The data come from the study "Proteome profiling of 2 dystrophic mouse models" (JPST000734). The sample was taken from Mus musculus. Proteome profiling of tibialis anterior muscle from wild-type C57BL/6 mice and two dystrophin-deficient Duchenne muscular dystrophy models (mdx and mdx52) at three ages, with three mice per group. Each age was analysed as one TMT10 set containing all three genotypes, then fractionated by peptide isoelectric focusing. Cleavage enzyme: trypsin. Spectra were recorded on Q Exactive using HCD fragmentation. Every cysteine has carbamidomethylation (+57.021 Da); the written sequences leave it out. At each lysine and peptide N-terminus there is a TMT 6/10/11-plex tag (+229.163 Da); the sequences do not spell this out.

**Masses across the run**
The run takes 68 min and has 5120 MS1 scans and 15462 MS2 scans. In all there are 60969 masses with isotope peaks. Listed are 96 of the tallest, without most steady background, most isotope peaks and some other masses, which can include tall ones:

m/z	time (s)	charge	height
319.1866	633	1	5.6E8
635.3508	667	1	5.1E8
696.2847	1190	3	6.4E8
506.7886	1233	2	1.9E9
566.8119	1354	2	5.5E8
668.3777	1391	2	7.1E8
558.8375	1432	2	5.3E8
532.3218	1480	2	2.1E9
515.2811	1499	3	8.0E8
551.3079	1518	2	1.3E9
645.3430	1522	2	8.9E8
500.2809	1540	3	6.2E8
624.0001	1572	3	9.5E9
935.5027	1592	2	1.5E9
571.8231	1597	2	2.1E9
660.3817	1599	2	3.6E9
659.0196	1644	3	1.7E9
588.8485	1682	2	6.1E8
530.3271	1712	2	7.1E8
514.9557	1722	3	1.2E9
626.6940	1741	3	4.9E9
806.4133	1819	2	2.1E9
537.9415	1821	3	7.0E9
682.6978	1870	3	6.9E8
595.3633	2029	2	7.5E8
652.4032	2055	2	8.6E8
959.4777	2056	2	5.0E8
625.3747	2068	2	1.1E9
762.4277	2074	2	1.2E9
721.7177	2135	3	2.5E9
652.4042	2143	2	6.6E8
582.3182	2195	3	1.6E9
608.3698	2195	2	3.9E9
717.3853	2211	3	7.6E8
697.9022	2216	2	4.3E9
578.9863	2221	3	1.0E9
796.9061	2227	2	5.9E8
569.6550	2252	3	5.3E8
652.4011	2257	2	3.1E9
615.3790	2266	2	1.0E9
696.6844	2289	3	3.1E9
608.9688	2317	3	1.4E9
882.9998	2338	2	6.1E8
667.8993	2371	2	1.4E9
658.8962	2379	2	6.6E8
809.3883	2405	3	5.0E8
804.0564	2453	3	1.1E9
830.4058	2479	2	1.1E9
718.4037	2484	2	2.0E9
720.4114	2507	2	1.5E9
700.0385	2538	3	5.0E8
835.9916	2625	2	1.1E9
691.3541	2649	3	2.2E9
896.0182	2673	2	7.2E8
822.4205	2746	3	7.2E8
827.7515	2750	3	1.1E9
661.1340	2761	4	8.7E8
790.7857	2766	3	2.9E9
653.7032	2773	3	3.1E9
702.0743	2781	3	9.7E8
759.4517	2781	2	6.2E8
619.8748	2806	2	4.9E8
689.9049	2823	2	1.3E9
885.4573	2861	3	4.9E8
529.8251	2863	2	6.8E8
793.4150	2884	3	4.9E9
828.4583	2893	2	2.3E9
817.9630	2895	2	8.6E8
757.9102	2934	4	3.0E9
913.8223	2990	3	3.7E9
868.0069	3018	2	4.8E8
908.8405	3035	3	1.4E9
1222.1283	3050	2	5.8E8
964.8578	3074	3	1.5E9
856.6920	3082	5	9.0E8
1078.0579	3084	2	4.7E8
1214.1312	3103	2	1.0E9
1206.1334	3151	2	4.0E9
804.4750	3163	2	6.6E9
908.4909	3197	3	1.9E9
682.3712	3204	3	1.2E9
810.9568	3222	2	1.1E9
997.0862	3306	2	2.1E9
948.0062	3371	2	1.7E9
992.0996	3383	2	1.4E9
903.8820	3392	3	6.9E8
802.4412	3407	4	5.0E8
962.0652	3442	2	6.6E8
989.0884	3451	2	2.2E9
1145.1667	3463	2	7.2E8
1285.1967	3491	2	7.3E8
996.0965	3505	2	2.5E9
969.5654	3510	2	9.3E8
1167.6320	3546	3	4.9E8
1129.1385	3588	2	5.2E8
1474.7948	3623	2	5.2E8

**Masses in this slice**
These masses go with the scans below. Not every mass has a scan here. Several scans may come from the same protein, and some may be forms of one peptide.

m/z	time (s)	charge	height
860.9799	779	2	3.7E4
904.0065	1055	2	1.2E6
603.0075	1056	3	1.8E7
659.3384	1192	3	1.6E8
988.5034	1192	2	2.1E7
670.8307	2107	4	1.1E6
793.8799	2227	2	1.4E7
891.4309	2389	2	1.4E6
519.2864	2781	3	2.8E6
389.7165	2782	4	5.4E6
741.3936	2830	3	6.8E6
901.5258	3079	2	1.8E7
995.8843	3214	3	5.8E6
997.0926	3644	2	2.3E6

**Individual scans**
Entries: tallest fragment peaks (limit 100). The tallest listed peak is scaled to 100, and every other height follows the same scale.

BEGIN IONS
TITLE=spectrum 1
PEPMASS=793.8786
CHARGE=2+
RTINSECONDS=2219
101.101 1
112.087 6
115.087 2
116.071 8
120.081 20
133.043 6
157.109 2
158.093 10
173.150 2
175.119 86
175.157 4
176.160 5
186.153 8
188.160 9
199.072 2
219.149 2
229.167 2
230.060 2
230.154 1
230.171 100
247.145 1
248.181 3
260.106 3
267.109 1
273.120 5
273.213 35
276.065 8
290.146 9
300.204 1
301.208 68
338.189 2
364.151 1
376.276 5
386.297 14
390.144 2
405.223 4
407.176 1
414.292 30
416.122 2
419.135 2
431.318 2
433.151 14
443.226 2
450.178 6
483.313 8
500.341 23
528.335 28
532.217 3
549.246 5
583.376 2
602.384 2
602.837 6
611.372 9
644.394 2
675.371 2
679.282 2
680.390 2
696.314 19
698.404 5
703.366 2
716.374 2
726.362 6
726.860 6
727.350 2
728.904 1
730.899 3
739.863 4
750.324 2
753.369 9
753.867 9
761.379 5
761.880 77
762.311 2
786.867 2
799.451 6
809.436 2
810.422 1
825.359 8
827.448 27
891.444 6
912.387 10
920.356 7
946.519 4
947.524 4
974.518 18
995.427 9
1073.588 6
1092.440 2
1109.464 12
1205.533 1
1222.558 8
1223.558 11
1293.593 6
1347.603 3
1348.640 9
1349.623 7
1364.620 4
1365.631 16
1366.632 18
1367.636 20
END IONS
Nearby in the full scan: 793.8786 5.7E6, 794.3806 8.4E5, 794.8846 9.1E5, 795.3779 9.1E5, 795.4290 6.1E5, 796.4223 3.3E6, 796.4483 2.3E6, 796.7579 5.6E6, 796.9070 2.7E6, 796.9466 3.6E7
Peptide call: ALNM[Oxidation]SEFVCDR - secure
Protein: Ubiquitin carboxyl-terminal hydrolase 4 (Usp4, P35123)
Peak identities: 112.087 [R-NH3 immonium]; 120.081 [F immonium]; 133.043 [C(cam) immonium]; 157.109 [y1-H2O+]; 158.093 [y1-NH3+]; 175.119 [y1+]; 219.149 [FV-CO internal]; 230.171 [whole tag]; 247.145 [FV internal]; 260.106 [VC internal]; 273.120 [y2-NH3+]; 273.213 [a1+]; 276.065 [CD internal]; 290.146 [y2+]; 301.208 [b1+]; 364.151 [SEF internal]; 386.297 [a2+]; 407.176 [FVC internal]; 414.292 [b2+]; 433.151 [y3-NH3+]; 450.178 [y3+]; 500.341 [a3+]; 528.335 [b3+]; 532.217 [y4-NH3+]; 549.246 [y4+]; 611.372 [b4-CH4SO+]; 675.371 [b4+]; 679.282 [y5-NH3+]; 696.314 [y5+]; 698.404 [b5-CH4SO+]; 761.880 [precursor-CH4SO++]; 825.359 [y6+]; 827.448 [b6-CH4SO+]; 891.444 [b6+]; 912.387 [y7+]; 974.518 [b7-CH4SO+]; 995.427 [y8-CH4SO+]; 1073.588 [b8-CH4SO+]; 1109.464 [y9-CH4SO+]; 1222.558 [y10-CH4SO+]; 1223.558 [y10-CH4SO+ M+1]; 1348.640 [b10-CH4SO+]

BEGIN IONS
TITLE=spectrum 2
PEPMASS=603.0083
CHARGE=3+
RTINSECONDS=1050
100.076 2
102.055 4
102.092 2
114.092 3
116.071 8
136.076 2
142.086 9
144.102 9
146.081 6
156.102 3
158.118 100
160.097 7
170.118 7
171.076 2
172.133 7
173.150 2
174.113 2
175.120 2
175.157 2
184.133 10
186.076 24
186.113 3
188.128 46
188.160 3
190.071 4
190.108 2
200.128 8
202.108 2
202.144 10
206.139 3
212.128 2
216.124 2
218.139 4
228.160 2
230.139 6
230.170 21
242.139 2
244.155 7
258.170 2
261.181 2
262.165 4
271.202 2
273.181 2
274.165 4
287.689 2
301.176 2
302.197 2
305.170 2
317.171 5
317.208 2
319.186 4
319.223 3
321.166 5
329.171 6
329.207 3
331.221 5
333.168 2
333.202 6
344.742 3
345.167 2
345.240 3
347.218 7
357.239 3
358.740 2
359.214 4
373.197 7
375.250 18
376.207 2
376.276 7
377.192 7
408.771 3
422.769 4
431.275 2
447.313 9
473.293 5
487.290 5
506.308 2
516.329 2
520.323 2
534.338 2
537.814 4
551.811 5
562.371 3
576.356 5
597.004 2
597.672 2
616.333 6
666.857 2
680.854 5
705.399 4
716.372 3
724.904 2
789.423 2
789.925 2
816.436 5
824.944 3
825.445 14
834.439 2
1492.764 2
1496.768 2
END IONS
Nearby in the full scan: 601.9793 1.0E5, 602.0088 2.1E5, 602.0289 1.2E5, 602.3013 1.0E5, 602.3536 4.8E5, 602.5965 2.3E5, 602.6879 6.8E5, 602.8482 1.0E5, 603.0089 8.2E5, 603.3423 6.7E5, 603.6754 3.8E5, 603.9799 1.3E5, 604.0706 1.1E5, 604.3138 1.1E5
Peptide call: EKQEEEEAK - probable
Protein: E3 ubiquitin-protein ligase HUWE1 (Huwe1, Q7TMY8)
Peak identities: 102.055 [E immonium]; 230.170 [whole tag]; 331.221 [a1+]; 358.740 [b2++]; 359.214 [b1+]; 376.276 [y1+]; 422.769 [b3++]; 447.313 [y2+]; 487.290 [b4++]; 551.811 [b5++]; 576.356 [y3+]; 597.004 [precursor-H2O+++]; 616.333 [b6++]; 680.854 [b7++]; 705.399 [y4+]; 716.372 [b8++]; 724.904 [y8++]; 816.436 [y5-H2O+]; 834.439 [y5+]

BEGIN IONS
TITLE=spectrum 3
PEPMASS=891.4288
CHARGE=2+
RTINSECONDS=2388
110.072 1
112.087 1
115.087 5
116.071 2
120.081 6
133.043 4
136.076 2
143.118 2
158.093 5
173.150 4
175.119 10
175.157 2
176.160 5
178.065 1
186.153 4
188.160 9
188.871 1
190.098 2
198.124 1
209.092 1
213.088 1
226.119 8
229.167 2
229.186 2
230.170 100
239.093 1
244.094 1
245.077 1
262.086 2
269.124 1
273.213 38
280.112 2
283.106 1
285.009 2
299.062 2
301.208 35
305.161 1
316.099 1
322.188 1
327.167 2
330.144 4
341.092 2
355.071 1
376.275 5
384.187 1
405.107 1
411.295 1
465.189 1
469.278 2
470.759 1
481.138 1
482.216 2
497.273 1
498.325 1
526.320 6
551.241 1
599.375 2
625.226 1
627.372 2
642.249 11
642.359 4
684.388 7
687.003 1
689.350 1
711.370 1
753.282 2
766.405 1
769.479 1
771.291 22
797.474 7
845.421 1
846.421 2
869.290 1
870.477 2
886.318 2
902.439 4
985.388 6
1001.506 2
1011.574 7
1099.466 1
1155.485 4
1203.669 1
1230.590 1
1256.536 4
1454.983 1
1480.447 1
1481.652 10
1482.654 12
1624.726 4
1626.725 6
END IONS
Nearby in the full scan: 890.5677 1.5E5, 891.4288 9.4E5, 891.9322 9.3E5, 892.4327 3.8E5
Peptide call: APQTGIVDECCFR - secure
Protein: Insulin-like growth factor 1 (Igf1, P05017)
Peak identities: 112.087 [R-NH3 immonium]; 120.081 [F immonium]; 133.043 [C(cam) immonium]; 158.093 [y1-NH3+]; 175.119 [y1+]; 198.124 [PQ-CO internal]; 226.119 [PQ internal]; 230.170 [whole tag]; 245.077 [DE internal]; 273.213 [a1+]; 301.208 [b1+]; 305.161 [y2-NH3+]; 322.188 [y2+]; 327.167 [PQT internal]; 384.187 [PQTG internal]; 405.107 [DEC internal]; 465.189 [y3-NH3+]; 482.216 [y3+]; 497.273 [PQTGI internal]; 498.325 [a3+]; 526.320 [b3+]; 599.375 [a4+]; 625.226 [y4-NH3+]; 627.372 [b4+]; 642.249 [y4+]; 684.388 [b5+]; 753.282 [y5-H2O+]; 769.479 [a6+]; 771.291 [y5+]; 797.474 [b6+]; 869.290 [y6-NH3+]; 886.318 [y6+]; 985.388 [y7+]; 1011.574 [b8+]; 1155.485 [y9+]; 1256.536 [y10+]; 1481.652 [y12+]; 1482.654 [y12+ M+1]

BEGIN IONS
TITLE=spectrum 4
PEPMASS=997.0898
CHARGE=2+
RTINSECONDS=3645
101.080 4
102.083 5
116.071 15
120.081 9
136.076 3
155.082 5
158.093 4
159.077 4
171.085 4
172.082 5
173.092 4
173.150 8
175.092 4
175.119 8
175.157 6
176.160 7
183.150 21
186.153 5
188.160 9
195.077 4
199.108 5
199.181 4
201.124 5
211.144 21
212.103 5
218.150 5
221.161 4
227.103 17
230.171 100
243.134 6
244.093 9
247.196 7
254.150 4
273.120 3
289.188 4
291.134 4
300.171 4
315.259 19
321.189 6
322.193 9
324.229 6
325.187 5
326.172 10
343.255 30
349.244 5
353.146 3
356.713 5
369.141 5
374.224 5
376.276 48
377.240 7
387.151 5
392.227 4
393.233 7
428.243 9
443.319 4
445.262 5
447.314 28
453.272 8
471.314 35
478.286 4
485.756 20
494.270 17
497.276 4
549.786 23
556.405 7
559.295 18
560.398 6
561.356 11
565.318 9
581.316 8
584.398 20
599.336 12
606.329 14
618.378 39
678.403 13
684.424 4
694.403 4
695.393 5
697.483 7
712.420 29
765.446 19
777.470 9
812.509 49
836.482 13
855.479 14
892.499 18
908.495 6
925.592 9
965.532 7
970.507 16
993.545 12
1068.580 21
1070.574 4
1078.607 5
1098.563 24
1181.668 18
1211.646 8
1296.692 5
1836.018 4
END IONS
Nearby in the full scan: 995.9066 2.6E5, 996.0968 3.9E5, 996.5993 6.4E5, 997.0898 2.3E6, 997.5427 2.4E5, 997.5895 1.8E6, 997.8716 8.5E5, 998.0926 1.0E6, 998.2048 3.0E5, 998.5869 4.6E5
Peptide call: IQLLDLPGIIEGAAQGR - secure
Protein: Developmentally-regulated GTP-binding protein 2 (Drg2, Q9QXB9)
Peak identities: 158.093 [y1-NH3+]; 175.119 [y1+]; 230.171 [whole tag]; 315.259 [a1+]; 326.172 [DLP internal]; 343.255 [b1+]; 443.319 [a2+]; 471.314 [b2+]; 556.405 [a3+]; 559.295 [y6+]; 584.398 [b3+]; 697.483 [b4+]; 812.509 [b5+]; 925.592 [b6+]; 1068.580 [y11+]; 1181.668 [y12+]; 1296.692 [y13+]

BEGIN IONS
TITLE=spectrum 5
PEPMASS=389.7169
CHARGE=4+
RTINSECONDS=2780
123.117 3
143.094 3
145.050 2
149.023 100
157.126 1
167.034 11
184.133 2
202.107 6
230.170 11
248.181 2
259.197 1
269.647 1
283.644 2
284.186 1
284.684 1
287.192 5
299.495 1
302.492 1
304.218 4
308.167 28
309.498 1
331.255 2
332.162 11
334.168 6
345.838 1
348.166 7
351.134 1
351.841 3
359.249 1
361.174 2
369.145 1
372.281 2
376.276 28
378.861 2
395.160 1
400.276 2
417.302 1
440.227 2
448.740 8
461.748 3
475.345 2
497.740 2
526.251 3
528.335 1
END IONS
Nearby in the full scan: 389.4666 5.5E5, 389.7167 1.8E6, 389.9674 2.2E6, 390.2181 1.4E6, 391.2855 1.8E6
Peptide call: GIQEIADSVK, carrying a calcium ion in place of two protons (+37.947 Da) at an undetermined site - probable
Protein: Pyruvate dehydrogenase protein X component, mitochondrial (Pdhx, Q8BKZ9)
Peak identities: 230.170 [whole tag]; 259.197 [a1+]; 287.192 [b1+]; 359.249 [y1-NH3+]; 372.281 [a2+]; 376.276 [y1+]; 400.276 [b2+]; 475.345 [y2+]; 528.335 [b3+]

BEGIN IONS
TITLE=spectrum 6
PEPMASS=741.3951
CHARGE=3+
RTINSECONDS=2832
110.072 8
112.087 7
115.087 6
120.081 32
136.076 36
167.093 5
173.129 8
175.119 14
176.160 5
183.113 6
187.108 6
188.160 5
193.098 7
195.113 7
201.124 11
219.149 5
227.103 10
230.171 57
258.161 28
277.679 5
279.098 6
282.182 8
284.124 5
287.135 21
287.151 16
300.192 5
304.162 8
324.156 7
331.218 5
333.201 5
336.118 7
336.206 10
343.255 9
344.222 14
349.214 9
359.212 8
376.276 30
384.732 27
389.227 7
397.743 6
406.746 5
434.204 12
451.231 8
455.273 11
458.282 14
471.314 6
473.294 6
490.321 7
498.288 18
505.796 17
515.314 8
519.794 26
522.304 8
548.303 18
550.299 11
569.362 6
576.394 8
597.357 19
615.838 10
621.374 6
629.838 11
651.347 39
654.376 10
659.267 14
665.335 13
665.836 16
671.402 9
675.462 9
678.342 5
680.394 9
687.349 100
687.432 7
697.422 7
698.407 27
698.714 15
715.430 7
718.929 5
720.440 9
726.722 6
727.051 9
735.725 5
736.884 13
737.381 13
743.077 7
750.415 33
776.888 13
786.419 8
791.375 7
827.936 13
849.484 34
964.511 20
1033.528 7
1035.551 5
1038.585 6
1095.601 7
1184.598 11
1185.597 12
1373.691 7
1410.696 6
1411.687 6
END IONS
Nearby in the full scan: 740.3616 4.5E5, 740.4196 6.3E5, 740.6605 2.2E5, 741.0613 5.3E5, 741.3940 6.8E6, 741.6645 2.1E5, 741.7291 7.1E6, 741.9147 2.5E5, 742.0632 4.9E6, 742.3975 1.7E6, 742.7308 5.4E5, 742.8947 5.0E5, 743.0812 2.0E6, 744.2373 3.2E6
Peptide call: ERVTPPEGYDVVTVFRE - secure
Protein: PDZ and LIM domain protein 1 (Pdlim1, O70400)
Peak identities: 112.087 [R-NH3 immonium]; 120.081 [F immonium]; 136.076 [Y immonium]; 173.129 [VT-CO internal]; 183.113 [VT-H2O internal]; 195.113 [PP internal]; 201.124 [VT internal]; 227.103 [PE internal]; 230.171 [whole tag]; 258.161 [b2++]; 279.098 [YD internal]; 282.182 [VVT-H2O internal]; 284.124 [PEG internal]; 287.135 [y2-NH3+]; 300.192 [VVT internal]; 304.162 [y2+]; 324.156 [PPE internal]; 331.218 [a1+]; 336.118 [GYD internal]; 349.214 [b4-H2O++]; 359.212 [b1+]; 397.743 [b5-H2O++]; 406.746 [b5++]; 434.204 [y3-NH3+]; 451.231 [y3+]; 455.273 [b6++]; 498.288 [b2-NH3+]; 515.314 [b2+]; 519.794 [b7++]; 548.303 [b8++]; 550.299 [y4+]; 597.357 [b3-NH3+]; 629.838 [b9++]; 651.347 [y5+]; 659.267 [PPEGYD internal]; 678.342 [b10-H2O++]; 687.349 [b10++]; 687.432 [a4+]; 697.422 [b4-H2O+]; 698.407 [b4-NH3+]; 715.430 [b4+]; 735.725 [precursor-NH3+++]; 736.884 [b11++]; 737.381 [b11++ M+1]; 750.415 [y6+]; 786.419 [b12++]; 827.936 [b13-H2O++]; 849.484 [y7+]; 964.511 [y8+]; 1038.585 [b7+]; 1095.601 [b8+]; 1184.598 [y10+]; 1185.597 [y10+ M+1]; 1373.691 [b10+]; 1410.696 [y12+]; 1411.687 [y12+ M+1]

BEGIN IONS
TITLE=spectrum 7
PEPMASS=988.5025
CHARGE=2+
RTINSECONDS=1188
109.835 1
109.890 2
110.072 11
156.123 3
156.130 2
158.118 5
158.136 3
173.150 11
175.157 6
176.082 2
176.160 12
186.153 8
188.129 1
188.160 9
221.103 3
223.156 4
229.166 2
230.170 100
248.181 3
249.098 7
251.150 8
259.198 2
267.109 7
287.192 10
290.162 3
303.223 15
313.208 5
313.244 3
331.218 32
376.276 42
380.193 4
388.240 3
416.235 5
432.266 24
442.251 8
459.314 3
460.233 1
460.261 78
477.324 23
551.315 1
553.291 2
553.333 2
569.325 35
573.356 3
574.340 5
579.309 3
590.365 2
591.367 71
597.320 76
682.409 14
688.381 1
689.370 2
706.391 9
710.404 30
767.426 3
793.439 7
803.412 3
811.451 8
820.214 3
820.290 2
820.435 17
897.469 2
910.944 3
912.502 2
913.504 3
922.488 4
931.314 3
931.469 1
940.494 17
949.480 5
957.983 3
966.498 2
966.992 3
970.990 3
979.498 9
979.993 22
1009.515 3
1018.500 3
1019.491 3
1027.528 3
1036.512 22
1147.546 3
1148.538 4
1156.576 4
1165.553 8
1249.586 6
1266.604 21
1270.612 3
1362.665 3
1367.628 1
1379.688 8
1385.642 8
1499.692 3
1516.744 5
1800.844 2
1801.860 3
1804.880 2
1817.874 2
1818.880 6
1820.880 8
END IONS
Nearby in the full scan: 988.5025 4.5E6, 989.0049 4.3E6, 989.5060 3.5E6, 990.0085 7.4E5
Peptide call: TEHLTESENDNTK - secure
Protein: PDZ and LIM domain protein 5 (Pdlim5, Q8CI51)
Peak identities: 110.072 [H immonium]; 223.156 [HL-CO internal]; 230.170 [whole tag]; 249.098 [EH-H2O internal]; 251.150 [HL internal]; 267.109 [EH internal]; 303.223 [a1+]; 331.218 [b1+]; 376.276 [y1+]; 380.193 [EHL internal]; 432.266 [a2+]; 442.251 [b2-H2O+]; 459.314 [y2-H2O+]; 460.261 [b2+]; 477.324 [y2+]; 569.325 [a3+]; 573.356 [y3-H2O+]; 574.340 [y3-NH3+]; 579.309 [b3-H2O+]; 591.367 [y3+]; 597.320 [b3+]; 682.409 [a4+]; 688.381 [y4-H2O+]; 689.370 [y4-NH3+]; 706.391 [y4+]; 710.404 [b4+]; 793.439 [b5-H2O+]; 803.412 [y5-NH3+]; 811.451 [b5+]; 820.435 [y5+]; 912.502 [a6+]; 922.488 [b6-H2O+]; 931.469 [y6-H2O+]; 940.494 [b6+]; 949.480 [y6+]; 979.498 [precursor-H2O++]; 979.993 [precursor-NH3++]; 1009.515 [b7-H2O+]; 1018.500 [y7-H2O+]; 1019.491 [y7-NH3+]; 1027.528 [b7+]; 1036.512 [y7+]; 1147.546 [y8-H2O+]; 1148.538 [y8-NH3+]; 1156.576 [b8+]; 1165.553 [y8+]; 1249.586 [y9-NH3+]; 1266.604 [y9+]; 1270.612 [b9+]; 1362.665 [y10-NH3+]; 1367.628 [b10-H2O+]; 1379.688 [y10+]; 1385.642 [b10+]; 1499.692 [b11+]; 1516.744 [y11+]

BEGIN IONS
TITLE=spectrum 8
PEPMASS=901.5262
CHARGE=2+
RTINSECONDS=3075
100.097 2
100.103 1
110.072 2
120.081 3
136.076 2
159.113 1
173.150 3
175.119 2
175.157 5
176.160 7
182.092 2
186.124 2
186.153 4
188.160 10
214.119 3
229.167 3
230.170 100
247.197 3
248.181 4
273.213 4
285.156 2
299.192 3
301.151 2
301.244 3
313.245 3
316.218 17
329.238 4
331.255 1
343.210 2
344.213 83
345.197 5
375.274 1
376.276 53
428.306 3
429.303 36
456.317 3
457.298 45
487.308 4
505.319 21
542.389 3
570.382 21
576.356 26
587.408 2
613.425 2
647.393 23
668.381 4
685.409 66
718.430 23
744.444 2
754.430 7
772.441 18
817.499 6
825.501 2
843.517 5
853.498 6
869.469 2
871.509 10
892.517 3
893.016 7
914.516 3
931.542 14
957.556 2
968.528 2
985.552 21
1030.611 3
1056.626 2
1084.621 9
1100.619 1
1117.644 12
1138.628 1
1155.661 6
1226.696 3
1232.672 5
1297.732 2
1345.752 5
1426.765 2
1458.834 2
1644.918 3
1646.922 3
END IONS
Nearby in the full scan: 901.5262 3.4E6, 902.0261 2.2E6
Peptide call: NILDSVNVAAAEK - secure
Protein: Mitofusin-1 (Mfn1, Q811U4)
Peak identities: 186.124 [VN-CO internal]; 214.119 [VN internal]; 230.170 [whole tag]; 285.156 [NVA internal]; 301.151 [SVN internal]; 316.218 [a1+]; 344.213 [b1+]; 376.276 [y1+]; 429.303 [a2+]; 457.298 [b2+]; 487.308 [y2-H2O+]; 505.319 [y2+]; 542.389 [a3+]; 570.382 [b3+]; 576.356 [y3+]; 647.393 [y4+]; 668.381 [b4-NH3+]; 685.409 [b4+]; 718.430 [y5+]; 744.444 [a5+]; 754.430 [b5-H2O+]; 772.441 [b5+]; 817.499 [y6+]; 843.517 [a6+]; 853.498 [b6-H2O+]; 871.509 [b6+]; 892.517 [precursor-H2O++]; 893.016 [precursor-NH3++]; 914.516 [y7-NH3+]; 931.542 [y7+]; 957.556 [a7+]; 968.528 [b7-NH3+]; 985.552 [b7+]; 1030.611 [y8+]; 1056.626 [a8+]; 1084.621 [b8+]; 1100.619 [y9-NH3+]; 1117.644 [y9+]; 1138.628 [b9-NH3+]; 1155.661 [b9+]; 1226.696 [b10+]; 1232.672 [y10+]; 1297.732 [b11+]; 1345.752 [y11+]; 1426.765 [b12+]; 1458.834 [y12+]

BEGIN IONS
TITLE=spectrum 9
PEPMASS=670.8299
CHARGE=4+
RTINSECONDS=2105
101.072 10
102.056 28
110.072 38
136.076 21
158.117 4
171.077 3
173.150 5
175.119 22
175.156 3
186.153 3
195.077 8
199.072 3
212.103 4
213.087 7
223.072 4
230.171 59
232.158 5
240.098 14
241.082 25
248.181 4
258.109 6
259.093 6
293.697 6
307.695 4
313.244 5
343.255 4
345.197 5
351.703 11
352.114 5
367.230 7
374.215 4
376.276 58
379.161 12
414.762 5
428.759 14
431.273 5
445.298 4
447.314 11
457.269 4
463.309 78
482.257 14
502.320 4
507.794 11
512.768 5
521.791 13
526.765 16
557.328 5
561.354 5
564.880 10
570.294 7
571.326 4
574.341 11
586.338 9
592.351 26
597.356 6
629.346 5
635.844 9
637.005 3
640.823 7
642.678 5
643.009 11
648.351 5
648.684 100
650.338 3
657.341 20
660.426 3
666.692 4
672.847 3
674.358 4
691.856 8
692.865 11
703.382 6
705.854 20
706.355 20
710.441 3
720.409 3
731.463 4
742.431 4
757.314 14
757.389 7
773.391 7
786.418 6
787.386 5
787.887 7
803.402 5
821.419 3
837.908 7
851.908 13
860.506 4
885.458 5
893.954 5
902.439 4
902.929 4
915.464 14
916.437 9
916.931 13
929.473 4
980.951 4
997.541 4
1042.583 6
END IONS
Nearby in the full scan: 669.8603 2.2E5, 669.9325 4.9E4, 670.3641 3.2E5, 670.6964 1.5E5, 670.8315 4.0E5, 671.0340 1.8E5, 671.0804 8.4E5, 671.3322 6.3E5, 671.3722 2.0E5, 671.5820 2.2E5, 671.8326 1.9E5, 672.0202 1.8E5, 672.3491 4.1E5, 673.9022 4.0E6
Peptide call: HDCDLLRE[Methyl]QYEEEQESK - probable
Protein: Myosin-2 (Myh2, G3UW82)
Peak identities: 101.072 [Q immonium]; 102.056 [E immonium]; 110.072 [H immonium]; 136.076 [Y immonium]; 230.171 [whole tag]; 232.158 [y2++]; 351.703 [y4-H2O++]; 367.230 [b1+]; 376.276 [y1+]; 379.161 [b4++]; 445.298 [y2-H2O+]; 463.309 [y2+]; 482.257 [b2+]; 570.294 [b7++]; 574.341 [y3-H2O+]; 592.351 [y3+]; 703.382 [y4-NH3+]; 705.854 [b9++]; 706.355 [b9++ M+1]; 720.409 [y4+]; 757.314 [b4+]; 787.386 [b10++]; 787.887 [b10++ M+1]; 851.908 [b11++]; 916.437 [b12++]; 916.931 [b12++ M+1]; 980.951 [b13++]

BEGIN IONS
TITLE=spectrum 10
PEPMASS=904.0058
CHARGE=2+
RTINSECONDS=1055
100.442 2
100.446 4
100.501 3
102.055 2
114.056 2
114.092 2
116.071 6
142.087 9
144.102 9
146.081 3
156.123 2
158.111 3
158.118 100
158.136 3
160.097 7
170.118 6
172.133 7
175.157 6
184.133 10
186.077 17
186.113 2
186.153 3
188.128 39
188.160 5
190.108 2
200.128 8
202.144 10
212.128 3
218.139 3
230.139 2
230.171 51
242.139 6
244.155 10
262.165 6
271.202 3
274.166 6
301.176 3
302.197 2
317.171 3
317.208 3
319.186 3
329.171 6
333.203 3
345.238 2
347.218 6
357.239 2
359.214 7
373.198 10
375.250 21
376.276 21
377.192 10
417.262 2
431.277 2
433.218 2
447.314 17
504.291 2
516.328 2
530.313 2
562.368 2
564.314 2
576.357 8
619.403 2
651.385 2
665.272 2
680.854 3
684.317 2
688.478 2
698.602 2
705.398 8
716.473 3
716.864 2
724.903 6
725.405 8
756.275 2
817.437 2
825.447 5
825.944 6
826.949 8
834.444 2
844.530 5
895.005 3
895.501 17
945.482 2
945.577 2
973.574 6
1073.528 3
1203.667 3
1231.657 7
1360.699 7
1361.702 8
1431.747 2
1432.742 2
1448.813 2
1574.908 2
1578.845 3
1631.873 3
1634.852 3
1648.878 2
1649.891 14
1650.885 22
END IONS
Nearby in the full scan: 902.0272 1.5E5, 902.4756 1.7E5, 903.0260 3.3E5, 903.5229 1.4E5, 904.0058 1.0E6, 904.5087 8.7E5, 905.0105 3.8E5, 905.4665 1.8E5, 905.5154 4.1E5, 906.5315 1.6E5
The same neutral mass as scan 2, at another charge and at about the same time. The peaks in common include that scan's b1+, b7++, y1+, y2+, y3+, y4+, y5+ and y8++.
Peptide call: EKQEEEEAK - secure
Protein: E3 ubiquitin-protein ligase HUWE1 (Huwe1, Q7TMY8)
Peak identities: 102.055 [E immonium]; 230.171 [whole tag]; 359.214 [b1+]; 376.276 [y1+]; 447.314 [y2+]; 576.357 [y3+]; 680.854 [b7++]; 688.478 [a2+]; 705.398 [y4+]; 716.473 [b2+]; 724.903 [y8++]; 725.405 [y8++ M+1]; 834.444 [y5+]; 844.530 [b3+]; 895.005 [precursor-H2O++]; 895.501 [precursor-NH3++]; 945.482 [y6-H2O+]; 945.577 [a4+]; 973.574 [b4+]; 1073.528 [y7-H2O+]; 1203.667 [a6+]; 1231.657 [b6+]; 1360.699 [b7+]; 1361.702 [b7+ M+1]; 1431.747 [b8+]; 1432.742 [b8+ M+1]; 1448.813 [y8+]

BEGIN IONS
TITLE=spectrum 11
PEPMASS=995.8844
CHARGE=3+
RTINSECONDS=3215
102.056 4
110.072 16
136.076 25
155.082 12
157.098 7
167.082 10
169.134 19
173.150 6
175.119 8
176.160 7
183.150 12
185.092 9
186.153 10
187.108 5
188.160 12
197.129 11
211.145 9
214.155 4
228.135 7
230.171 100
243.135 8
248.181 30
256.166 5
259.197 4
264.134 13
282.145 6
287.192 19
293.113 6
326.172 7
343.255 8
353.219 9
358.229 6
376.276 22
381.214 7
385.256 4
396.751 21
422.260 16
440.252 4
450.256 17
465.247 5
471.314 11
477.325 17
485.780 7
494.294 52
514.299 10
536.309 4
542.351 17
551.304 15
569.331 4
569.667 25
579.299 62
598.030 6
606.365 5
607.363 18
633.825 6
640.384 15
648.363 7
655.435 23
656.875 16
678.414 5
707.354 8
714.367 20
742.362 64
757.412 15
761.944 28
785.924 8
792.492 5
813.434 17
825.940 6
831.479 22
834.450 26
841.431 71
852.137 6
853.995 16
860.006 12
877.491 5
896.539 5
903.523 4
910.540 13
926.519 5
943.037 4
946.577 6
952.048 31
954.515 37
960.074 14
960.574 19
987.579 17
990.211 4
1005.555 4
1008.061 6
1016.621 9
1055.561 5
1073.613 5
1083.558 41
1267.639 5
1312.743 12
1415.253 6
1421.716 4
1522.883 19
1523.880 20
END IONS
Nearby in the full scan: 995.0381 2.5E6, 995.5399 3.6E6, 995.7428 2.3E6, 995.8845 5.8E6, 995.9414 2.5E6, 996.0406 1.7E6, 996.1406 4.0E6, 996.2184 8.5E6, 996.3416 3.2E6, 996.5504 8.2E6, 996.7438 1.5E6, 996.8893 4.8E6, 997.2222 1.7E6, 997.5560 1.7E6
Peptide call: GYEYVLEPSPVPLPLDRPQETK - secure
Protein: RCC1-like G exchanging factor-like protein (Rcc1l, Q9CYF5)
Peak identities: 102.056 [E immonium]; 136.076 [Y immonium]; 157.098 [PS-CO internal]; 167.082 [PS-H2O internal]; 169.134 [PV-CO internal]; 183.150 [PL-CO internal]; 185.092 [PS internal]; 197.129 [PV internal]; 211.145 [PL internal]; 230.171 [whole tag]; 243.135 [LE internal]; 259.197 [a1+]; 264.134 [PSP-H2O internal]; 282.145 [PSP internal]; 287.192 [b1+]; 293.113 [YE internal]; 326.172 [PLD internal]; 376.276 [y1+]; 381.214 [PSPV internal]; 422.260 [a2+]; 450.256 [b2+]; 477.325 [y2+]; 485.780 [y6-NH3++]; 494.294 [y6++]; 536.309 [PLPLD internal]; 551.304 [a3+]; 579.299 [b3+]; 606.365 [y3+]; 648.363 [y9-NH3++]; 656.875 [y9++]; 714.367 [a4+]; 742.362 [b4+]; 761.944 [y11++]; 813.434 [a5+]; 831.479 [y5+]; 841.431 [b5+]; 860.006 [y13++]; 903.523 [y14++]; 926.519 [a6+]; 943.037 [y15-H2O++]; 952.048 [y15++]; 954.515 [b6+]; 987.579 [y6+]; 990.211 [precursor-NH3+++]; 1008.061 [y16-NH3++]; 1055.561 [a7+]; 1083.558 [b7+]; 1267.639 [b9+]; 1312.743 [y9+]; 1522.883 [y11+]; 1523.880 [y11+ M+1]

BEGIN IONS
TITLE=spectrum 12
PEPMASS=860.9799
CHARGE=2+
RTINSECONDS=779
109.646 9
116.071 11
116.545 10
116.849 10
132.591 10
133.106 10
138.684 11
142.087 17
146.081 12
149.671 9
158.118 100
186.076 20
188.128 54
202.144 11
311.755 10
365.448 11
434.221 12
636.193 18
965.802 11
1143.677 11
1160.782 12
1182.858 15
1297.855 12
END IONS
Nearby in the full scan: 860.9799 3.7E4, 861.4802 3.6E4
Peptide call: not identified

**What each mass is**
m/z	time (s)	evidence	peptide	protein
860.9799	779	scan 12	unknown	-
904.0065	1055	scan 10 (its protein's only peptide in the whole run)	EKQEEEEAK	Huwe1 (rests on one peptide)
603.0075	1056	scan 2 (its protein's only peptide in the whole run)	EKQEEEEAK	Huwe1 (rests on one peptide)
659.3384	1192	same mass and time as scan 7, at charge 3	TEHLTESENDNTK	Pdlim5
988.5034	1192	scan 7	TEHLTESENDNTK	Pdlim5
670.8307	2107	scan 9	HDCDLLRE[Methyl]QYEEEQESK	Myh2
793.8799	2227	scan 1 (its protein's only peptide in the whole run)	ALNM[Oxidation]SEFVCDR	Usp4 (rests on one peptide)
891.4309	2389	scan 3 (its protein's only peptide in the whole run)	APQTGIVDECCFR	Igf1 (rests on one peptide)
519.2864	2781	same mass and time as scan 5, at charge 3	GIQEIADSVK and a calcium ion in place of two protons (+37.947 Da), position not fixed by the fragments	Pdhx
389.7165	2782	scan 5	GIQEIADSVK + a calcium ion in place of two protons (+37.947 Da) (site open)	Pdhx
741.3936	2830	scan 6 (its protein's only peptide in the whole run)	ERVTPPEGYDVVTVFRE	Pdlim1 (rests on one peptide)
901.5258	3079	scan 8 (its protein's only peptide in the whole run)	NILDSVNVAAAEK	Mfn1 (rests on one peptide)
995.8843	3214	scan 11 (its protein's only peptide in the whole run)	GYEYVLEPSPVPLPLDRPQETK	Rcc1l (rests on one peptide)
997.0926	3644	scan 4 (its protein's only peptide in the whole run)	IQLLDLPGIIEGAAQGR	Drg2 (rests on one peptide)